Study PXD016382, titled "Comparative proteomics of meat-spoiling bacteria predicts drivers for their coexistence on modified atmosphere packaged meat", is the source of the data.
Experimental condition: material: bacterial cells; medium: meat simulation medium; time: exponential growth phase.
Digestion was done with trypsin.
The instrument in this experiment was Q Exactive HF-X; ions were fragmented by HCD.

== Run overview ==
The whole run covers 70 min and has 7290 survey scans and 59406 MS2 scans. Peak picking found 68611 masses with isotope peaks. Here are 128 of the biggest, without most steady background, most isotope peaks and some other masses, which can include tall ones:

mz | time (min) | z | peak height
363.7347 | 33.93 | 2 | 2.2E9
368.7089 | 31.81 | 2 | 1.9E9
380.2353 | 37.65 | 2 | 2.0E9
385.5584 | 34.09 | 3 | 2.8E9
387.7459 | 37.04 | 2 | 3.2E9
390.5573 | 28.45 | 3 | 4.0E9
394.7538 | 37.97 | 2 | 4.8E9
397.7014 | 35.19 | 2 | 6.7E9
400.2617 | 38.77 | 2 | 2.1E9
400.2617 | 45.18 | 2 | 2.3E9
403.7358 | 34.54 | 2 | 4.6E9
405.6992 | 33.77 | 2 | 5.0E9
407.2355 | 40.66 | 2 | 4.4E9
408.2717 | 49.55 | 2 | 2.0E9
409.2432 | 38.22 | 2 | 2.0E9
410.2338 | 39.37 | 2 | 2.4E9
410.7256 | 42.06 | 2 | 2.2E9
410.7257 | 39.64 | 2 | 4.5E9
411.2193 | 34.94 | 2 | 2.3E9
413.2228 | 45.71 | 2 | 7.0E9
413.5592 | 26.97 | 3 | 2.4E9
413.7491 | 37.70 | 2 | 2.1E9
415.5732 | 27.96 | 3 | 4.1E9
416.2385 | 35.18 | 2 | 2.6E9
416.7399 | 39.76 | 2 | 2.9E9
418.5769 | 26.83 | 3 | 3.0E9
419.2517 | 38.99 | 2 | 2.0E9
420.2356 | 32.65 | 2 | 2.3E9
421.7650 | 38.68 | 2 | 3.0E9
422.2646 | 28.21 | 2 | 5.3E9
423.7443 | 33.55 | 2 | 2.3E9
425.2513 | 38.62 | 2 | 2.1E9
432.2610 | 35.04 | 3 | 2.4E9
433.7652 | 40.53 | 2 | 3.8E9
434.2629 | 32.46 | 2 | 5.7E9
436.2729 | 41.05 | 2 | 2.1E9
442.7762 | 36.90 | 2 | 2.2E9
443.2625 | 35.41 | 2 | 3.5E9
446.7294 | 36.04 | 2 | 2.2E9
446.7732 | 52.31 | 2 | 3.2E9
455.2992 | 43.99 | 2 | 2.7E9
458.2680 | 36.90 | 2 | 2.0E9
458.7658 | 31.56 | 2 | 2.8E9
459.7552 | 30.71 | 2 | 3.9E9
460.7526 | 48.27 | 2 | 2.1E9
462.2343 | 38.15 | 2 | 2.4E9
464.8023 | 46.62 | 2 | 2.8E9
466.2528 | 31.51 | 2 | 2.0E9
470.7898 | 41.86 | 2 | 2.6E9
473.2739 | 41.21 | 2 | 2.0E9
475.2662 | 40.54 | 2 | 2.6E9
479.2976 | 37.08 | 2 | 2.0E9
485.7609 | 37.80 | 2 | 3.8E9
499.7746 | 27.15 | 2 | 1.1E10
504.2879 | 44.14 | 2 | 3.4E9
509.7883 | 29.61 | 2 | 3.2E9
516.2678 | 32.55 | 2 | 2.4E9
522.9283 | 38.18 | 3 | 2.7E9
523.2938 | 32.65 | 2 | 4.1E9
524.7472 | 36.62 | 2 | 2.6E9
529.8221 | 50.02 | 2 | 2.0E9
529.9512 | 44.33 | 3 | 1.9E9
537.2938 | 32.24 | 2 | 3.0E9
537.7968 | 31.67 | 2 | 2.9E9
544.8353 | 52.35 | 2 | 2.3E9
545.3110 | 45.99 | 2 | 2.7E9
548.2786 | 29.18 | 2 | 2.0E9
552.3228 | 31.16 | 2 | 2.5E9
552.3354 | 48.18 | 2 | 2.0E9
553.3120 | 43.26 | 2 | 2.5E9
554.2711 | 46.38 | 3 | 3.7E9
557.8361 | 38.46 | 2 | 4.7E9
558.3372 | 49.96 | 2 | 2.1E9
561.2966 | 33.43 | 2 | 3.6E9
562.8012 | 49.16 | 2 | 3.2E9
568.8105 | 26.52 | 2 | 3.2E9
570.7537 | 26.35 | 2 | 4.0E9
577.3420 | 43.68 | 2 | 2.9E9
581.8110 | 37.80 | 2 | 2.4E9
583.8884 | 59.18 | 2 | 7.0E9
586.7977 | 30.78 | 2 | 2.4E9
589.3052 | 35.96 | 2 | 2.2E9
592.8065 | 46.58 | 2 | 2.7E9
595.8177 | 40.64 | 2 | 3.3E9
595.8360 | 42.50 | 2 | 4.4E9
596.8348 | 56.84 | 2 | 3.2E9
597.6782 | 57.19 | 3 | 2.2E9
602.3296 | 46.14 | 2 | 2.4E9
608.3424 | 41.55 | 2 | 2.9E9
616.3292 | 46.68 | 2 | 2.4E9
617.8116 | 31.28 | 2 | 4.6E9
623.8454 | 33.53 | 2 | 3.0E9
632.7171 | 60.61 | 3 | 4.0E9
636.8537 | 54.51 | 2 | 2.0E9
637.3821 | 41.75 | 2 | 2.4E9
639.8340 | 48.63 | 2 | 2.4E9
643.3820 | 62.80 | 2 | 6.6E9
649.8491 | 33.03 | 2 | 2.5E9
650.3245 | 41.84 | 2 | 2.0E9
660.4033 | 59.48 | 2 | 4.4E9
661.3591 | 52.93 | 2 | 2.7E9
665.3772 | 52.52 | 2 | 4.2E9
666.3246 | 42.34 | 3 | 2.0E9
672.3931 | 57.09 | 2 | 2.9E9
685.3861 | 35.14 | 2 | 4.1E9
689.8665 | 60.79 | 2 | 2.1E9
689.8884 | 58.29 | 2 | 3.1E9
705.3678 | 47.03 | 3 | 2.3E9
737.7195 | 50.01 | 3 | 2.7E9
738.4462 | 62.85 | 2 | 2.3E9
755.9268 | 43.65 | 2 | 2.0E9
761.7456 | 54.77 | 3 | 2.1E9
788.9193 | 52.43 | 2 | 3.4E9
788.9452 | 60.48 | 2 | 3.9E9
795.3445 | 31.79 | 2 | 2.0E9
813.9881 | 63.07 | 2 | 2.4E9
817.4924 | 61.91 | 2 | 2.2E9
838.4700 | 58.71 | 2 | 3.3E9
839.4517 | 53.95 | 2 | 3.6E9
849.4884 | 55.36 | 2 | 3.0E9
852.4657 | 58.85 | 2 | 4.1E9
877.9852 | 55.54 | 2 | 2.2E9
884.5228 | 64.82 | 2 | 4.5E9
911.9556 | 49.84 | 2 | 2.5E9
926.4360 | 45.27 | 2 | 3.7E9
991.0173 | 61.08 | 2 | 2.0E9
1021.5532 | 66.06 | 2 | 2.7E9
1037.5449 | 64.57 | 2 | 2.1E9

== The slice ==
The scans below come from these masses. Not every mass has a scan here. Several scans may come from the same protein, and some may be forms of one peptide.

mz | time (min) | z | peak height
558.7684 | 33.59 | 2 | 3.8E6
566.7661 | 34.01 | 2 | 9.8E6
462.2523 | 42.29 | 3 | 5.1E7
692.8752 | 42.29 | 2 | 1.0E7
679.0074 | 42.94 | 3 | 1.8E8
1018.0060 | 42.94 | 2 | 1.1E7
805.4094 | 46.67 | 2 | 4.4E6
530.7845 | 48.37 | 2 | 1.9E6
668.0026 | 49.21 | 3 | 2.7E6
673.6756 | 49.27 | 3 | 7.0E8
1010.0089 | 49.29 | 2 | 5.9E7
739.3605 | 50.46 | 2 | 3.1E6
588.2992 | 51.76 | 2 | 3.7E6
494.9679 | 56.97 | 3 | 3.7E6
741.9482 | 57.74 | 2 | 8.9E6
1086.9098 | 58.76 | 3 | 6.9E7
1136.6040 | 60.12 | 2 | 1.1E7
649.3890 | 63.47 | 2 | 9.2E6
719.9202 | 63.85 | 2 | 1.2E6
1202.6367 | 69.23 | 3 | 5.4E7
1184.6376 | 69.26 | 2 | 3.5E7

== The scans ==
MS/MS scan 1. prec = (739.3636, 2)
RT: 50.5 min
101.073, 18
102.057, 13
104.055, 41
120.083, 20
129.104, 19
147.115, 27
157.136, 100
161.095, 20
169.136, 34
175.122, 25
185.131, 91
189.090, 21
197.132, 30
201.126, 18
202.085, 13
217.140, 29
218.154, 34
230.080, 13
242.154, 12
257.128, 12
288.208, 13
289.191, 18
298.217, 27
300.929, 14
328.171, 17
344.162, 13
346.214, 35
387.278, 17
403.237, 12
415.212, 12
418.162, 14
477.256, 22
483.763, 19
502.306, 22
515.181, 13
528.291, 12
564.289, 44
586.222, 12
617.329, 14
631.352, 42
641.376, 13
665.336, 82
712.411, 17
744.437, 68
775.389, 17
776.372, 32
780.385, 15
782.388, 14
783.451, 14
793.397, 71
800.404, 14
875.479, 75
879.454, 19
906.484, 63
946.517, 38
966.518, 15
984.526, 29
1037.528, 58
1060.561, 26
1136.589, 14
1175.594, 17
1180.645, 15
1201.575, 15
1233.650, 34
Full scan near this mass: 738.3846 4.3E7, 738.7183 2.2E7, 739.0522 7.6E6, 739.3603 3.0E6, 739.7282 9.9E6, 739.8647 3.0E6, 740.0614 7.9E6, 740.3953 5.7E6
Sequence: TSNDNAMLEDVIR (prob. 0.99)
Source protein: Formate acetyltransferase (CNY62_04630, A0A291KJ35)
Assigned peaks: 175.122 [y1] | 288.208 [y2] | 387.278 [y3] | 502.306 [y4] | 631.352 [y5] | 744.437 [y6] | 875.479 [y7] | 946.517 [y8] | 1060.561 [y9] | 1175.594 [y10] | 189.090 [b2] | 418.162 [b4] | 515.181 [b5-NH3] | 586.222 [b6-NH3] | 161.095 [a2] | 102.057 [imm. E] | 104.055 [imm. M]

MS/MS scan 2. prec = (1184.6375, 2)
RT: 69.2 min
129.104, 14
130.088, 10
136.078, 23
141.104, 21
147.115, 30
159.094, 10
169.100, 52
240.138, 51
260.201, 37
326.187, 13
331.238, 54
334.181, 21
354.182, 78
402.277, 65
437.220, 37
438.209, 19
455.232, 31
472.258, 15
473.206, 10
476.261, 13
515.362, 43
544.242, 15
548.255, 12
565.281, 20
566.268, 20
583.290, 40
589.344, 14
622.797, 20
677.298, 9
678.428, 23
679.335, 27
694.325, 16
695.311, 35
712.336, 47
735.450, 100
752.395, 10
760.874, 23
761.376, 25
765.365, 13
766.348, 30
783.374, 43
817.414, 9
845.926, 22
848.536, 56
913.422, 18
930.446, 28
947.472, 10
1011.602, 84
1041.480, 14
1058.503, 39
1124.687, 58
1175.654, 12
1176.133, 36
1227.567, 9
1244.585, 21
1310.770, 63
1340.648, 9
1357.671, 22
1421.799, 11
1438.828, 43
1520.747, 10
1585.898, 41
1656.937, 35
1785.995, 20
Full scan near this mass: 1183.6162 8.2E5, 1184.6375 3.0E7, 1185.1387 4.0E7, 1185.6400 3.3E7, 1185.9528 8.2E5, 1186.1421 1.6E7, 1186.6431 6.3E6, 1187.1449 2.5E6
Sequence: PAANTQEAFQWLYLGYLAAIK (prob. 0.99)
Source protein: Formate acetyltransferase (CNY62_04630, A0A291KJ35)
Assigned peaks: 147.115 [y1] | 260.201 [y2] | 331.238 [y3] | 402.277 [y4] | 515.362 [y5] | 678.428 [y6] | 735.450 [y7] | 848.536 [y8] | 1011.602 [y9] | 1124.687 [y10] | 1310.770 [y11] | 1438.828 [y12] | 1585.898 [y13] | 1656.937 [y14] | 1785.995 [y15] | 169.100 [b2] | 240.138 [b3] | 354.182 [b4] | 455.232 [b5] | 583.290 [b6] | 712.336 [b7] | 783.374 [b8] | 930.446 [b9] | 1058.503 [b10] | 1244.585 [b11] | 1357.671 [b12] | 1520.747 [b13] | 129.104 [y1-H2O] | 130.088 [y1-NH3] | 1421.799 [y12-NH3] | 437.220 [b5-H2O] | 438.209 [b5-NH3] | 565.281 [b6-H2O] | 566.268 [b6-NH3] | 694.325 [b7-H2O] | 695.311 [b7-NH3] | 765.365 [b8-H2O] | 766.348 [b8-NH3] | 913.422 [b9-NH3] | 1041.480 [b10-NH3] | 1227.567 [b11-NH3] | 1340.648 [b12-NH3] | 141.104 [a2] | 326.187 [a4] | 1176.133 [prec-NH3 2+] | 334.181 [int YLG] | 473.206 [int NTQE] | 136.078 [imm. Y] | 159.094 [imm. W]

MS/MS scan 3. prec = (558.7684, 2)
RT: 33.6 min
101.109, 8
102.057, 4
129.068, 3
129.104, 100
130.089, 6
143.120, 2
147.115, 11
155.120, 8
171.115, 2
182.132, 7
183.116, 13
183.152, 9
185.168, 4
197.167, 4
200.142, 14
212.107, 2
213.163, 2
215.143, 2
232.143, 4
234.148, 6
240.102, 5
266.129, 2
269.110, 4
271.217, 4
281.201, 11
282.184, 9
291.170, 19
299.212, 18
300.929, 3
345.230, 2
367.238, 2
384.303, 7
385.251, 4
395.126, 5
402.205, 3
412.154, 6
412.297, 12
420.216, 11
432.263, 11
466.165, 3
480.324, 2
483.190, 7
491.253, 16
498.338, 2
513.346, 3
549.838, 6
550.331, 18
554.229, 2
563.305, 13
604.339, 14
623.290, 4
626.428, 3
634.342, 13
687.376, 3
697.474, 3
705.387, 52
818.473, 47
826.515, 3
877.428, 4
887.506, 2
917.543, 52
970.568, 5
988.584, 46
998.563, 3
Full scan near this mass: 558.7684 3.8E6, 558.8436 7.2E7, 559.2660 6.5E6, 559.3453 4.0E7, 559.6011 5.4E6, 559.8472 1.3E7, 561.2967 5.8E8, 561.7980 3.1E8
Sequence: EQN(-nh3)GAAMSLGR (prob. 0.40)
Source protein: Formate acetyltransferase (CNY62_04630, A0A291KJ35), if the peptide is right
Assigned peaks: 232.143 [y2] | 345.230 [y3] | 432.263 [y4] | 563.305 [y5] | 634.342 [y6] | 705.387 [y7] | 412.154 [b4] | 483.190 [b5] | 554.229 [b6] | 687.376 [y7-H2O] | 240.102 [b2-H2O] | 395.126 [b4-NH3] | 466.165 [b5-NH3] | 102.057 [a1]

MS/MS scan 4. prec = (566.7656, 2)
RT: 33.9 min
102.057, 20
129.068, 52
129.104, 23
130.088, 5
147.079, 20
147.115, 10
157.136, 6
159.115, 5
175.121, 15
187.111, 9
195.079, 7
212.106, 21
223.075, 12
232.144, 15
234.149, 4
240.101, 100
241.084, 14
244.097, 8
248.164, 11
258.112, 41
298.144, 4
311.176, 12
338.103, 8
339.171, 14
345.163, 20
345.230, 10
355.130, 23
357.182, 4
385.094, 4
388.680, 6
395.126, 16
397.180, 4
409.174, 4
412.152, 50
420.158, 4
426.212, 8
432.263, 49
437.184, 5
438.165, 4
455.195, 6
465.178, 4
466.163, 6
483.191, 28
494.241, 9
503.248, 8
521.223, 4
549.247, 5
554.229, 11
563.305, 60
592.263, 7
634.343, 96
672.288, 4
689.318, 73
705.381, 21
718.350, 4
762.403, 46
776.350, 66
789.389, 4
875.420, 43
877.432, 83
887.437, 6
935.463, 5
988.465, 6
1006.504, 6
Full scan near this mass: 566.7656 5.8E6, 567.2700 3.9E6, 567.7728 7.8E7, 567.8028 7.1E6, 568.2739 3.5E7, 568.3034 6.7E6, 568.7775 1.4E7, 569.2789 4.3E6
Sequence: EQN(-nh3)GAAM(ox)SLGR (prob. 0.75)
Source protein: Formate acetyltransferase (CNY62_04630, A0A291KJ35), if the peptide is right
Assigned peaks: 175.121 [y1] | 232.144 [y2] | 345.230 [y3] | 432.263 [y4] | 875.420 [y9] | 258.112 [b2] | 355.130 [b3] | 412.152 [b4] | 483.191 [b5] | 554.229 [b6] | 240.101 [b2-H2O] | 241.084 [b2-NH3] | 338.103 [b3-NH3] | 395.126 [b4-NH3] | 465.178 [b5-H2O] | 466.163 [b5-NH3] | 102.057 [a1] | 455.195 [a5]

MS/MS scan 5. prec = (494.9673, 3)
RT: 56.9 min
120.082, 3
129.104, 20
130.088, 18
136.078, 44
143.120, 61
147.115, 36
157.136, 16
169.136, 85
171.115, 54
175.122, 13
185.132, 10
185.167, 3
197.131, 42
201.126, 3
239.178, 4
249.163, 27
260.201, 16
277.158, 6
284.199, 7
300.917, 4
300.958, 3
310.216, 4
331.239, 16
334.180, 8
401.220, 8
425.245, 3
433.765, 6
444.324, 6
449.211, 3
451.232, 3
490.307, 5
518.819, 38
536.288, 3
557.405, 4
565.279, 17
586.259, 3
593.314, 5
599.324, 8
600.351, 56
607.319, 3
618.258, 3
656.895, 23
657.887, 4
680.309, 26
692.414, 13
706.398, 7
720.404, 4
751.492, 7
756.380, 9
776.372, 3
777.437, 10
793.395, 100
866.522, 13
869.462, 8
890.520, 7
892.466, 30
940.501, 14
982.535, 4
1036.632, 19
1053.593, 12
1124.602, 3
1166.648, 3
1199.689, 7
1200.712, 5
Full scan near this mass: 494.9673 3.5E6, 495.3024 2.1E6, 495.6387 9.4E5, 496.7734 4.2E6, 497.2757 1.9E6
Sequence: VALYGIDH(cam)LIALK (prob. 0.75)
Source protein: Formate acetyltransferase (CNY62_04630, A0A291KJ35), if the peptide is right
Assigned peaks: 147.115 [y1] | 260.201 [y2] | 331.239 [y3] | 444.324 [y4] | 557.405 [y5] | 751.492 [y6] | 866.522 [y7] | 433.765 [y7 2+] | 490.307 [y8 2+] | 1036.632 [y9] | 518.819 [y9 2+] | 1199.689 [y10] | 600.351 [y10 2+] | 656.895 [y11 2+] | 692.414 [y12 2+] | 171.115 [b2] | 284.199 [b3] | 129.104 [y1-H2O] | 130.088 [y1-NH3] | 143.120 [a2] | 157.136 [int AL-CO] | 185.132 [int AL] | 249.163 [int LY-CO] | 277.158 [int LY] | 334.180 [int LYG] | 449.211 [int YGID] | 536.288 [int IDH(cam)L] | 136.078 [imm. Y]

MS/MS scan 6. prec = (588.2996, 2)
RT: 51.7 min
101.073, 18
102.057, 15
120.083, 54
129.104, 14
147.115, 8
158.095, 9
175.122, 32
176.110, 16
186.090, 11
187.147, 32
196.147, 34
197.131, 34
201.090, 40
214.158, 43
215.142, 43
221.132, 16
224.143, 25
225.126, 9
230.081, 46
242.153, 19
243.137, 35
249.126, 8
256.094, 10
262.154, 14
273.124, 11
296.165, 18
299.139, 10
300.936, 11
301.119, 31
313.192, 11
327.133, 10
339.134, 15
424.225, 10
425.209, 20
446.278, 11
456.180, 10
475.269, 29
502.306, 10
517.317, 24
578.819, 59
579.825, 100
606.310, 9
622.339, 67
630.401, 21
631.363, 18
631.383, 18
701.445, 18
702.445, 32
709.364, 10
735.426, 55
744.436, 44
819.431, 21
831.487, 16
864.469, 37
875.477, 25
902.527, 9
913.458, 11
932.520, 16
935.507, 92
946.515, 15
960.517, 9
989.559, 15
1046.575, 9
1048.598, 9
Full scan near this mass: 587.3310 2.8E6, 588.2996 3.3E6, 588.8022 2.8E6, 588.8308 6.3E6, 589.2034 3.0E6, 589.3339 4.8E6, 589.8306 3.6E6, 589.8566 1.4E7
Compared with scan 1, the neutral mass is about 302.13 Da lighter. The peaks in common include scan 1's y1, y4, y6, y7 and y8.
Sequence: DNAMLEDVIR (prob. 0.80)
Source protein: Formate acetyltransferase (CNY62_04630, A0A291KJ35), if the peptide is right
Assigned peaks: 175.122 [y1] | 502.306 [y4] | 744.436 [y6] | 875.477 [y7] | 946.515 [y8] | 230.081 [b2] | 301.119 [b3] | 158.095 [y1-NH3] | 273.124 [a3] | 102.057 [imm. E]

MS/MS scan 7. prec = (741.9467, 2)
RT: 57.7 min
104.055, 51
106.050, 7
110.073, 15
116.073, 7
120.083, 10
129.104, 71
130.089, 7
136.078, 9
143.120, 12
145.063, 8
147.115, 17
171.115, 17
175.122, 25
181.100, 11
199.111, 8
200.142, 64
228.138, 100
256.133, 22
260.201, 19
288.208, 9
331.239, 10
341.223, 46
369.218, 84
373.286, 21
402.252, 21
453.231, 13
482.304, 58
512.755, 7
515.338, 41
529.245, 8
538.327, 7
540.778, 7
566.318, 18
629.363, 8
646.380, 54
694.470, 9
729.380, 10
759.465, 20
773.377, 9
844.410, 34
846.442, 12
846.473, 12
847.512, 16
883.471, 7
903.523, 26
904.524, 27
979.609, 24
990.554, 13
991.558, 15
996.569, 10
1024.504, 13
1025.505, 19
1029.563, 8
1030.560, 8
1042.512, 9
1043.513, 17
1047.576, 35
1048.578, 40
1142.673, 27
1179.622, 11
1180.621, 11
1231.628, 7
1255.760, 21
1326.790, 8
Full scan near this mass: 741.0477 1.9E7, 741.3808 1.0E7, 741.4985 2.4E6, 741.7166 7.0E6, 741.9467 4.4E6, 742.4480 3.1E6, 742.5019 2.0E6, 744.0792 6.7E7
Sequence: (cam)-VALYGIDHLIALK (prob. 0.85)
Source protein: Formate acetyltransferase (CNY62_04630, A0A291KJ35)
Assigned peaks: 147.115 [y1] | 260.201 [y2] | 331.239 [y3] | 694.470 [y6] | 979.609 [y9] | 1142.673 [y10] | 1255.760 [y11] | 1326.790 [y12] | 228.138 [b2] | 341.223 [b3] | 130.089 [y1-NH3] | 129.104 [a1] | 200.142 [a2] | 110.073 [imm. H] | 136.078 [imm. Y]

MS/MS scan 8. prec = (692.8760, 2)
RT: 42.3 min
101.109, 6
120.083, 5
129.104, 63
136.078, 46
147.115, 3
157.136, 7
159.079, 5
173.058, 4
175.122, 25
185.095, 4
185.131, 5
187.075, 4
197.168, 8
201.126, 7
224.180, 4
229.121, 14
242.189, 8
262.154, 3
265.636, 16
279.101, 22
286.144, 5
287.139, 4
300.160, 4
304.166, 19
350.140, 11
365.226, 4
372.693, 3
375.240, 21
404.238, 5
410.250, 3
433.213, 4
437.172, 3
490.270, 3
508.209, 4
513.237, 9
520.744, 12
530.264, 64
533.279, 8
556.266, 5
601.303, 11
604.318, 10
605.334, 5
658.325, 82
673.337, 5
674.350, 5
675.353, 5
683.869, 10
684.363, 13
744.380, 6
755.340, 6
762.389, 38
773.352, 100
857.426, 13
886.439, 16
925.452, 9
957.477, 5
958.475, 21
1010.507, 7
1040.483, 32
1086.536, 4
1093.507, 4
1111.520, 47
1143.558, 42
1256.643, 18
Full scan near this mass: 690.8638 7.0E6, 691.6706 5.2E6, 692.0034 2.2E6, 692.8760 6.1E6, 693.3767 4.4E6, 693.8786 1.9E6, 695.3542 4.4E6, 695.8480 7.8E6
Sequence: KLGQTYGFDISR (prob. 0.99)
Source protein: Formate acetyltransferase (CNY62_04630, A0A291KJ35)
Assigned peaks: 175.122 [y1] | 262.154 [y2] | 375.240 [y3] | 490.270 [y4] | 857.426 [y7] | 958.475 [y8] | 1086.536 [y9] | 1143.558 [y10] | 1256.643 [y11] | 242.189 [b2] | 1010.507 [b9] | 224.180 [b2-H2O] | 101.109 [a1] | 683.869 [prec-H2O 2+] | 684.363 [prec-NH3 2+] | 287.139 [int GQT] | 433.213 [int GFDI] | 120.083 [imm. F] | 136.078 [imm. Y]

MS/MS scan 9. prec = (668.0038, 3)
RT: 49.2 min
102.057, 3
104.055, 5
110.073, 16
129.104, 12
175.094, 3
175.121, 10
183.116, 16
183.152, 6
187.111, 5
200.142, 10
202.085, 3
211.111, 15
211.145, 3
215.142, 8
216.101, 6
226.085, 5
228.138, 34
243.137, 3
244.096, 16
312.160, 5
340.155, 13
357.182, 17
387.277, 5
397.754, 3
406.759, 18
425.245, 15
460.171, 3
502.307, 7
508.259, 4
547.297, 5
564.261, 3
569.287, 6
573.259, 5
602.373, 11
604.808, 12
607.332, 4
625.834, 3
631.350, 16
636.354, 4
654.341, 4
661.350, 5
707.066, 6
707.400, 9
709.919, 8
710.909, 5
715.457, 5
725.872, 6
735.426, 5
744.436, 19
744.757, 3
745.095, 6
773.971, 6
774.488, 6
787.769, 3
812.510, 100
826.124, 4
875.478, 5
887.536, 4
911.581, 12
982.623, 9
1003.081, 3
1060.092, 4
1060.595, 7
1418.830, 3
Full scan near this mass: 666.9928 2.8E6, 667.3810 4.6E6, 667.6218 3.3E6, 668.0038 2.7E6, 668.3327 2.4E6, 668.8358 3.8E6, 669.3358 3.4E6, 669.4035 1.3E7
Sequence: KADLN(-nh3)TSNDNAMLEDVIR (prob. 0.15); or KADLNTSN(-nh3)DNAMLEDVIR (prob. 0.10); or KADLNTSNDN(-nh3)AMLEDVIR (prob. 0.10)
Source protein: Formate acetyltransferase (CNY62_04630, A0A291KJ35), if the peptide is right
Assigned peaks (top candidate): 175.121 [y1] | 387.277 [y3] | 502.307 [y4] | 631.350 [y5] | 744.436 [y6] | 875.478 [y7] | 200.142 [b2] | 357.182 [b7 2+] | 564.261 [b11 2+] | 183.116 [b2-NH3] | 102.057 [imm. E] | 104.055 [imm. M]

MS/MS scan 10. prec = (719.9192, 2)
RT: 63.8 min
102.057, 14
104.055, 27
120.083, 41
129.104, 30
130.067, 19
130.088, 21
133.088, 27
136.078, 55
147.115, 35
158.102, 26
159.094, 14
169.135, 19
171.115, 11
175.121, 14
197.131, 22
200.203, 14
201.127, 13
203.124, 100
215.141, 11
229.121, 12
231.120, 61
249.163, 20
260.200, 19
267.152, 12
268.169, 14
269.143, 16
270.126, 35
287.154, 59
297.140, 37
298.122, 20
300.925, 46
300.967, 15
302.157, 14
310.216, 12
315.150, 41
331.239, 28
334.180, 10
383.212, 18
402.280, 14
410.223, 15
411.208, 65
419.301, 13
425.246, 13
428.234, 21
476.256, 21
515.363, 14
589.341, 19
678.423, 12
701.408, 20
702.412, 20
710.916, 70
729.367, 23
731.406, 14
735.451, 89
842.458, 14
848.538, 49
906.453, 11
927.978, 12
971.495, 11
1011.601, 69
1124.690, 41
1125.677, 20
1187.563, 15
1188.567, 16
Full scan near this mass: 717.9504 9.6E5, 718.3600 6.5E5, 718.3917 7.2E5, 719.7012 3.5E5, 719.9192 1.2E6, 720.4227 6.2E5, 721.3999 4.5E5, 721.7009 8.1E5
Compared with scan 2, the neutral mass is about 929.44 Da lighter. Shared peaks include that scan's y3, y4, y5, y6, y7, y8, y9 and y10. Moved by the same mass: that scan's b11 to 315.150 (b2 here), b12 to 428.234 (b3 here).
Sequence: QWLYLGYLAAIK (prob. 0.99)
Source protein: Formate acetyltransferase (CNY62_04630, A0A291KJ35)
Assigned peaks: 147.115 [y1] | 260.200 [y2] | 331.239 [y3] | 402.280 [y4] | 515.363 [y5] | 678.423 [y6] | 735.451 [y7] | 848.538 [y8] | 1011.601 [y9] | 1124.690 [y10] | 315.150 [b2] | 428.234 [b3] | 129.104 [y1-H2O] | 130.088 [y1-NH3] | 297.140 [b2-H2O] | 298.122 [b2-NH3] | 410.223 [b3-H2O] | 411.208 [b3-NH3] | 287.154 [a2] | 710.916 [prec-H2O 2+] | 171.115 [int LG] | 334.180 [int YLG] | 136.078 [imm. Y] | 159.094 [imm. W]

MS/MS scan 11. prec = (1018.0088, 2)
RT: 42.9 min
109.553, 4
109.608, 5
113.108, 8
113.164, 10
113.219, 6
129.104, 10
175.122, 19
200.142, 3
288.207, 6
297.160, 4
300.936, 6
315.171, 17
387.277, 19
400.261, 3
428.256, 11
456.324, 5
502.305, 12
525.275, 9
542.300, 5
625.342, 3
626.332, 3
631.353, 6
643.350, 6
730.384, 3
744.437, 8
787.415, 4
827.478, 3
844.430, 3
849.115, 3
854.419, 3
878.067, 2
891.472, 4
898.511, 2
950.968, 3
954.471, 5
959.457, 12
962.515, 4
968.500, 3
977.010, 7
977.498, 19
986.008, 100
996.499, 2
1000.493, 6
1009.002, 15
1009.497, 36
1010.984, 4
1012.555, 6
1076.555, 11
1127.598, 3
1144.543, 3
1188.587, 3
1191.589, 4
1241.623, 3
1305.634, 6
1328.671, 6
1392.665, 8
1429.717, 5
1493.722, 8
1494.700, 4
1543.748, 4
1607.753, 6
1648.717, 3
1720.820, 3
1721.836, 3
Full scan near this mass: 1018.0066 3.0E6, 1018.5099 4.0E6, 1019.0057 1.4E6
Relative to scan 1, the neutral mass is about 557.29 Da heavier. Shared peaks include that scan's y1, y2, y3, y4, y5 and y6.
Sequence: KADLNTSNDNAM(ox)LEDVIR (prob. 0.99)
Source protein: Formate acetyltransferase (CNY62_04630, A0A291KJ35)
Assigned peaks: 175.122 [y1] | 288.207 [y2] | 387.277 [y3] | 502.305 [y4] | 631.353 [y5] | 744.437 [y6] | 891.472 [y7] | 962.515 [y8] | 1076.555 [y9] | 1191.589 [y10] | 1305.634 [y11] | 1392.665 [y12] | 1493.722 [y13] | 1607.753 [y14] | 200.142 [b2] | 315.171 [b3] | 428.256 [b4] | 542.300 [b5] | 643.350 [b6] | 730.384 [b7] | 844.430 [b8] | 959.457 [b9] | 1144.543 [b11] | 827.478 [y7-CH4SO] | 898.511 [y8-CH4SO] | 1012.555 [y9-CH4SO] | 1241.623 [y11-CH4SO] | 1328.671 [y12-CH4SO] | 1429.717 [y13-CH4SO] | 1543.748 [y14-CH4SO] | 297.160 [b3-H2O] | 525.275 [b5-NH3] | 625.342 [b6-H2O] | 400.261 [a4] | 986.008 [prec-CH4SO 2+] | 1009.002 [prec-H2O 2+] | 1009.497 [prec-NH3 2+]

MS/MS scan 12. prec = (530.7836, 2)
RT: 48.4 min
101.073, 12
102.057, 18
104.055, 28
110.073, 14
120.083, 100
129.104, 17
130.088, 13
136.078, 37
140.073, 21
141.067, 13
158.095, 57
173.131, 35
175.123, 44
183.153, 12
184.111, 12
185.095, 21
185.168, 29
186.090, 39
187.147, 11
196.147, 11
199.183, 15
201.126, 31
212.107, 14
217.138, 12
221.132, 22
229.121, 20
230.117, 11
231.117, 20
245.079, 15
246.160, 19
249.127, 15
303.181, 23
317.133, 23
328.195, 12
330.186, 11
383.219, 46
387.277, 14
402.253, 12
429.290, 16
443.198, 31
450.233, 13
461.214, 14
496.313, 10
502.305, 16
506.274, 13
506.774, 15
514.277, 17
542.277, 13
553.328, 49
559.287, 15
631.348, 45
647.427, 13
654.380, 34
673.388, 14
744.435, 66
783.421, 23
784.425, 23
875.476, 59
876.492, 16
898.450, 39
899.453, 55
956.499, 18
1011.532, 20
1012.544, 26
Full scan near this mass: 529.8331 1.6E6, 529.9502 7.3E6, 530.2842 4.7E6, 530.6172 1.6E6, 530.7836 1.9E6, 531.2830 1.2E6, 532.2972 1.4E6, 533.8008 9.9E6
Relative to scan 1, this peptide measures about 417.16 Da lighter. The peaks in common include that scan's y1, y3, y4, y5, y6 and y7.
Sequence: NAMLEDVIR (prob. 0.99)
Source protein: Formate acetyltransferase (CNY62_04630, A0A291KJ35)
Assigned peaks: 175.123 [y1] | 387.277 [y3] | 502.305 [y4] | 631.348 [y5] | 744.435 [y6] | 875.476 [y7] | 186.090 [b2] | 317.133 [b3] | 158.095 [a2] | 102.057 [imm. E] | 104.055 [imm. M]

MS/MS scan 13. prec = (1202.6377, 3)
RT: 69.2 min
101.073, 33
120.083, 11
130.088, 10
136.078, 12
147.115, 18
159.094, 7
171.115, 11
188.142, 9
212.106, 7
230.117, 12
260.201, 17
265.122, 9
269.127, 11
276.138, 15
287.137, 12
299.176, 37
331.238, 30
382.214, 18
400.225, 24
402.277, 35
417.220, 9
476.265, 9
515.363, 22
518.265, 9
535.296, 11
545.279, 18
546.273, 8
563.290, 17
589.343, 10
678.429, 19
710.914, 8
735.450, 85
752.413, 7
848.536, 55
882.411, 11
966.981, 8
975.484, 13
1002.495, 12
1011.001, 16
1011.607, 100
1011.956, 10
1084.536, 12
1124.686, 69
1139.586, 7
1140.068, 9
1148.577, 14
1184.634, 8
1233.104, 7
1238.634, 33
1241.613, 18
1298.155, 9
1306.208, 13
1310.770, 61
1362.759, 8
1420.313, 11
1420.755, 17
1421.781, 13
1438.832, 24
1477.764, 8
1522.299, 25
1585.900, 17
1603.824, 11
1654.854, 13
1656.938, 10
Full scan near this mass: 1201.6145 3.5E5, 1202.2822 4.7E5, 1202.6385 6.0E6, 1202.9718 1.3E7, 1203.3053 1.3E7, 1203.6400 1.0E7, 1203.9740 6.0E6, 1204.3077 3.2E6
Against scan 2, this peptide measures about 1237.63 Da heavier. Recurring here: that scan's y7, y8, y9, y10, y11, y12, y13 and y14. Moved by the same mass: scan 2's b3 to 1477.764 (b14 here).
Sequence: LGQTYGFDISRPAANTQEAFQWLYLGYLAAIK (prob. 0.99)
Source protein: Formate acetyltransferase (CNY62_04630, A0A291KJ35)
Assigned peaks: 147.115 [y1] | 260.201 [y2] | 331.238 [y3] | 402.277 [y4] | 515.363 [y5] | 678.429 [y6] | 735.450 [y7] | 848.536 [y8] | 1011.607 [y9] | 1124.686 [y10] | 1310.770 [y11] | 1438.832 [y12] | 1585.900 [y13] | 1656.938 [y14] | 1184.634 [y21 2+] | 1306.208 [y23 2+] | 1362.759 [y24 2+] | 1522.299 [y27 2+] | 171.115 [b2] | 299.176 [b3] | 400.225 [b4] | 563.290 [b5] | 882.411 [b8] | 1238.634 [b11] | 1477.764 [b14] | 975.484 [b18 2+] | 1011.001 [b19 2+] | 1084.536 [b20 2+] | 1148.577 [b21 2+] | 1241.613 [b22 2+] | 1298.155 [b23 2+] | 130.088 [y1-NH3] | 382.214 [b4-H2O] | 545.279 [b5-H2O] | 966.981 [b18-NH3 2+] | 1002.495 [b19-NH3 2+] | 1233.104 [b22-NH3 2+] | 535.296 [a5] | 212.106 [int QT-H2O] | 230.117 [int QT] | 265.122 [int TY] | 269.127 [int GQT-H2O] | 276.138 [int FQ] | 287.137 [int GQT] | 101.073 [imm. Q] | 120.083 [imm. F] | 136.078 [imm. Y] | 159.094 [imm. W]

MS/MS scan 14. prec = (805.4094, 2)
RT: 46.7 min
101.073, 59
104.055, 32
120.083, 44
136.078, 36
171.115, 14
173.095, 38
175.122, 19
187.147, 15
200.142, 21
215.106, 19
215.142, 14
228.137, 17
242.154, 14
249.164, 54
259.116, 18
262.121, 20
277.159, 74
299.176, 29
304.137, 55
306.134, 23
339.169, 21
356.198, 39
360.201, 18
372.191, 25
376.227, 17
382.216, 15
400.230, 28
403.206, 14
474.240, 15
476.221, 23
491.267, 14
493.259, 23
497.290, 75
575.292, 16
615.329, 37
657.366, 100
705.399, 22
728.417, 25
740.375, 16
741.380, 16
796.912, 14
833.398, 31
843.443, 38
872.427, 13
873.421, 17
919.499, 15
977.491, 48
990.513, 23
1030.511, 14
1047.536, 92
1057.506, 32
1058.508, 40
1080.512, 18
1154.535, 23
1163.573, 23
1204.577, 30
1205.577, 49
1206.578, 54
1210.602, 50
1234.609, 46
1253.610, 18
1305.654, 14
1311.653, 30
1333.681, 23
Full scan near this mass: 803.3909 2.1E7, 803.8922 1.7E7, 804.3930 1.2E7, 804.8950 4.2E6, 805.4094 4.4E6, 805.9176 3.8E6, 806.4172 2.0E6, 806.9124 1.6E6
Sequence: LGQTYGFDISRPAAN (prob. 0.99)
Source protein: Formate acetyltransferase (CNY62_04630, A0A291KJ35)
Assigned peaks: 372.191 [y4] | 615.329 [y6] | 728.417 [y7] | 843.443 [y8] | 990.513 [y9] | 1047.536 [y10] | 1210.602 [y11] | 1311.653 [y12] | 171.115 [b2] | 299.176 [b3] | 356.198 [y7-NH3 2+] | 1030.511 [y10-NH3] | 382.216 [b4-H2O] | 977.491 [b9-H2O] | 101.073 [imm. Q] | 120.083 [imm. F] | 136.078 [imm. Y]

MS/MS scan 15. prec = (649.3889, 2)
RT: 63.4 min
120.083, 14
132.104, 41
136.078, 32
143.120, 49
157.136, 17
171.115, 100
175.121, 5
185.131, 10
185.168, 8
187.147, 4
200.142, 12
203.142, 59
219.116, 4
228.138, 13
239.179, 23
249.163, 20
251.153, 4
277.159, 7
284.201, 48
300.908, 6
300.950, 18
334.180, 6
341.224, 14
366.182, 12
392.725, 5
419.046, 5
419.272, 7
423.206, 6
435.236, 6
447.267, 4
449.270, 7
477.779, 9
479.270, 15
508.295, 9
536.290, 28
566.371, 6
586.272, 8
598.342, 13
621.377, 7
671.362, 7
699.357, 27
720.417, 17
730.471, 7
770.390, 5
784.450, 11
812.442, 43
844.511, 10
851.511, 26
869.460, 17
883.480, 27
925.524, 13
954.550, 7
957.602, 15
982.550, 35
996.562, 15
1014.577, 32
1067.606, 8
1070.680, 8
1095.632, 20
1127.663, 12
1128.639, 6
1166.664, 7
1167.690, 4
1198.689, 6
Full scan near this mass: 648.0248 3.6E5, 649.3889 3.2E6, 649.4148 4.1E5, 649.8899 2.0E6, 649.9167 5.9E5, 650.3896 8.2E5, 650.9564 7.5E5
Sequence: VALYGIDHLIAL (prob. 0.99)
Source protein: Formate acetyltransferase (CNY62_04630, A0A291KJ35)
Assigned peaks: 132.104 [y1] | 203.142 [y2] | 566.371 [y5] | 851.511 [y8] | 1014.577 [y9] | 1127.663 [y10] | 171.115 [b2] | 284.201 [b3] | 447.267 [b4] | 869.460 [b8] | 435.236 [b8 2+] | 982.550 [b9] | 1095.632 [b10] | 1166.664 [b11] | 185.131 [y2-H2O] | 996.562 [y9-H2O] | 143.120 [a2] | 419.272 [a4] | 954.550 [a9] | 249.163 [int LY-CO] | 251.153 [int HL] | 277.159 [int LY] | 334.180 [int LYG] | 366.182 [int IDH] | 423.206 [int GIDH] | 479.270 [int IDHL] | 136.078 [imm. Y]

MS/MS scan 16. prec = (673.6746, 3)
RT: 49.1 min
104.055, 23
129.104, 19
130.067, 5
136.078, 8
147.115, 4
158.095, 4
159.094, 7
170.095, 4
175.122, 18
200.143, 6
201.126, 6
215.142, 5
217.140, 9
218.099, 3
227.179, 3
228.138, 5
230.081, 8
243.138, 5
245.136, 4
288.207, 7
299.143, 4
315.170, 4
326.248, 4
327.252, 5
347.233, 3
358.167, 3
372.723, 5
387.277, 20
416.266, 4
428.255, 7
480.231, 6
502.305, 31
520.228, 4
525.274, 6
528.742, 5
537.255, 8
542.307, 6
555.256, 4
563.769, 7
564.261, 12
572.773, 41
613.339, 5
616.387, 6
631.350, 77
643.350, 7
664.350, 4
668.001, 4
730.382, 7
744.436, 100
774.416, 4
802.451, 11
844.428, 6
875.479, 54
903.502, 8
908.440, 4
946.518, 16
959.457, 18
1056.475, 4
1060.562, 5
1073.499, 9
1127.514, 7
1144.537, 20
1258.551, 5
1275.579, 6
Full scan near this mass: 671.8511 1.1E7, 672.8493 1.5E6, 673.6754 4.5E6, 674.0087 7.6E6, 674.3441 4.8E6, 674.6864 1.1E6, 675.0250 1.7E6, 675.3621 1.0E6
Against scan 11, the neutral mass is about 16.00 Da lighter. Recurring here: scan 11's b9, b11, y1, y2, y3, y4, y5 and y6. Moved by the same mass: that scan's y7 to 875.479, y8 to 946.518, y9 to 1060.562.
Sequence: KADLNTSNDNAMLEDVIR (prob. 0.99)
Source protein: Formate acetyltransferase (CNY62_04630, A0A291KJ35)
Assigned peaks: 175.122 [y1] | 288.207 [y2] | 387.277 [y3] | 502.305 [y4] | 631.350 [y5] | 744.436 [y6] | 372.723 [y6 2+] | 875.479 [y7] | 946.518 [y8] | 1060.562 [y9] | 200.143 [b2] | 315.170 [b3] | 428.255 [b4] | 542.307 [b5] | 643.350 [b6] | 730.382 [b7] | 844.428 [b8] | 959.457 [b9] | 480.231 [b9 2+] | 1073.499 [b10] | 537.255 [b10 2+] | 1144.537 [b11] | 572.773 [b11 2+] | 1275.579 [b12] | 158.095 [y1-NH3] | 613.339 [y5-H2O] | 525.274 [b5-NH3] | 1056.475 [b10-NH3] | 528.742 [b10-NH3 2+] | 1127.514 [b11-NH3] | 563.769 [b11-H2O 2+] | 564.261 [b11-NH3 2+] | 1258.551 [b12-NH3] | 668.001 [prec-NH3 3+] | 215.142 [int LE-CO] | 217.140 [int ML-CO] | 228.138 [int LN] | 230.081 [int ND] | 243.138 [int LE] | 245.136 [int ML] | 358.167 [int LED] | 104.055 [imm. M]

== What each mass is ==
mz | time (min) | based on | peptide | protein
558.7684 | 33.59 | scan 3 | EQN(-nh3)GAAMSLGR (only a guess) | Formate acetyltransferase (A0A291KJ35), if the peptide is right
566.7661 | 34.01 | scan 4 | EQN(-nh3)GAAM(ox)SLGR (uncertain) | Formate acetyltransferase (A0A291KJ35), if the peptide is right
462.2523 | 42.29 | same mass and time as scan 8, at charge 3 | KLGQTYGFDISR | Formate acetyltransferase (A0A291KJ35)
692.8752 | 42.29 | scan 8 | KLGQTYGFDISR | Formate acetyltransferase (A0A291KJ35)
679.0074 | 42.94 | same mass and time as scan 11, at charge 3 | KADLNTSNDNAM(ox)LEDVIR | Formate acetyltransferase (A0A291KJ35)
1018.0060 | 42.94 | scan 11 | KADLNTSNDNAM(ox)LEDVIR | Formate acetyltransferase (A0A291KJ35)
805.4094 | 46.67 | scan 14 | LGQTYGFDISRPAAN | Formate acetyltransferase (A0A291KJ35)
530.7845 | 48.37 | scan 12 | NAMLEDVIR | Formate acetyltransferase (A0A291KJ35)
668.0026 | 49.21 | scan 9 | KADLN(-nh3)TSNDNAMLEDVIR (only a guess) | Formate acetyltransferase (A0A291KJ35), if the peptide is right
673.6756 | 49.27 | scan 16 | KADLNTSNDNAMLEDVIR | Formate acetyltransferase (A0A291KJ35)
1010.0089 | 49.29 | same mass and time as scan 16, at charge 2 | KADLNTSNDNAMLEDVIR | Formate acetyltransferase (A0A291KJ35)
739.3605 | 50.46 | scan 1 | TSNDNAMLEDVIR | Formate acetyltransferase (A0A291KJ35)
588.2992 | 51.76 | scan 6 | DNAMLEDVIR (uncertain) | Formate acetyltransferase (A0A291KJ35), if the peptide is right
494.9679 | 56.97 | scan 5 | VALYGIDH(cam)LIALK (uncertain) | Formate acetyltransferase (A0A291KJ35), if the peptide is right
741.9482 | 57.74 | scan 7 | (cam)-VALYGIDHLIALK | Formate acetyltransferase (A0A291KJ35)
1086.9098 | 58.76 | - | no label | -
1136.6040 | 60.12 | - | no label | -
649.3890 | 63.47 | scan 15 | VALYGIDHLIAL | Formate acetyltransferase (A0A291KJ35)
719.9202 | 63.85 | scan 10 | QWLYLGYLAAIK | Formate acetyltransferase (A0A291KJ35)
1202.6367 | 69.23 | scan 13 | LGQTYGFDISRPAANTQEAFQWLYLGYLAAIK | Formate acetyltransferase (A0A291KJ35)
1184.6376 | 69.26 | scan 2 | PAANTQEAFQWLYLGYLAAIK | Formate acetyltransferase (A0A291KJ35)

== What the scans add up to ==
- Scans 1, 2, 7, 8, 10, 11, 12, 13, 14, 15 and 16: 10 peptides of Formate acetyltransferase (CNY62_04630, A0A291KJ35). These scans cover residues 185-215 and 232-264 of its 750 residues. Scans 3, 4, 5, 6 and 9 may belong here too.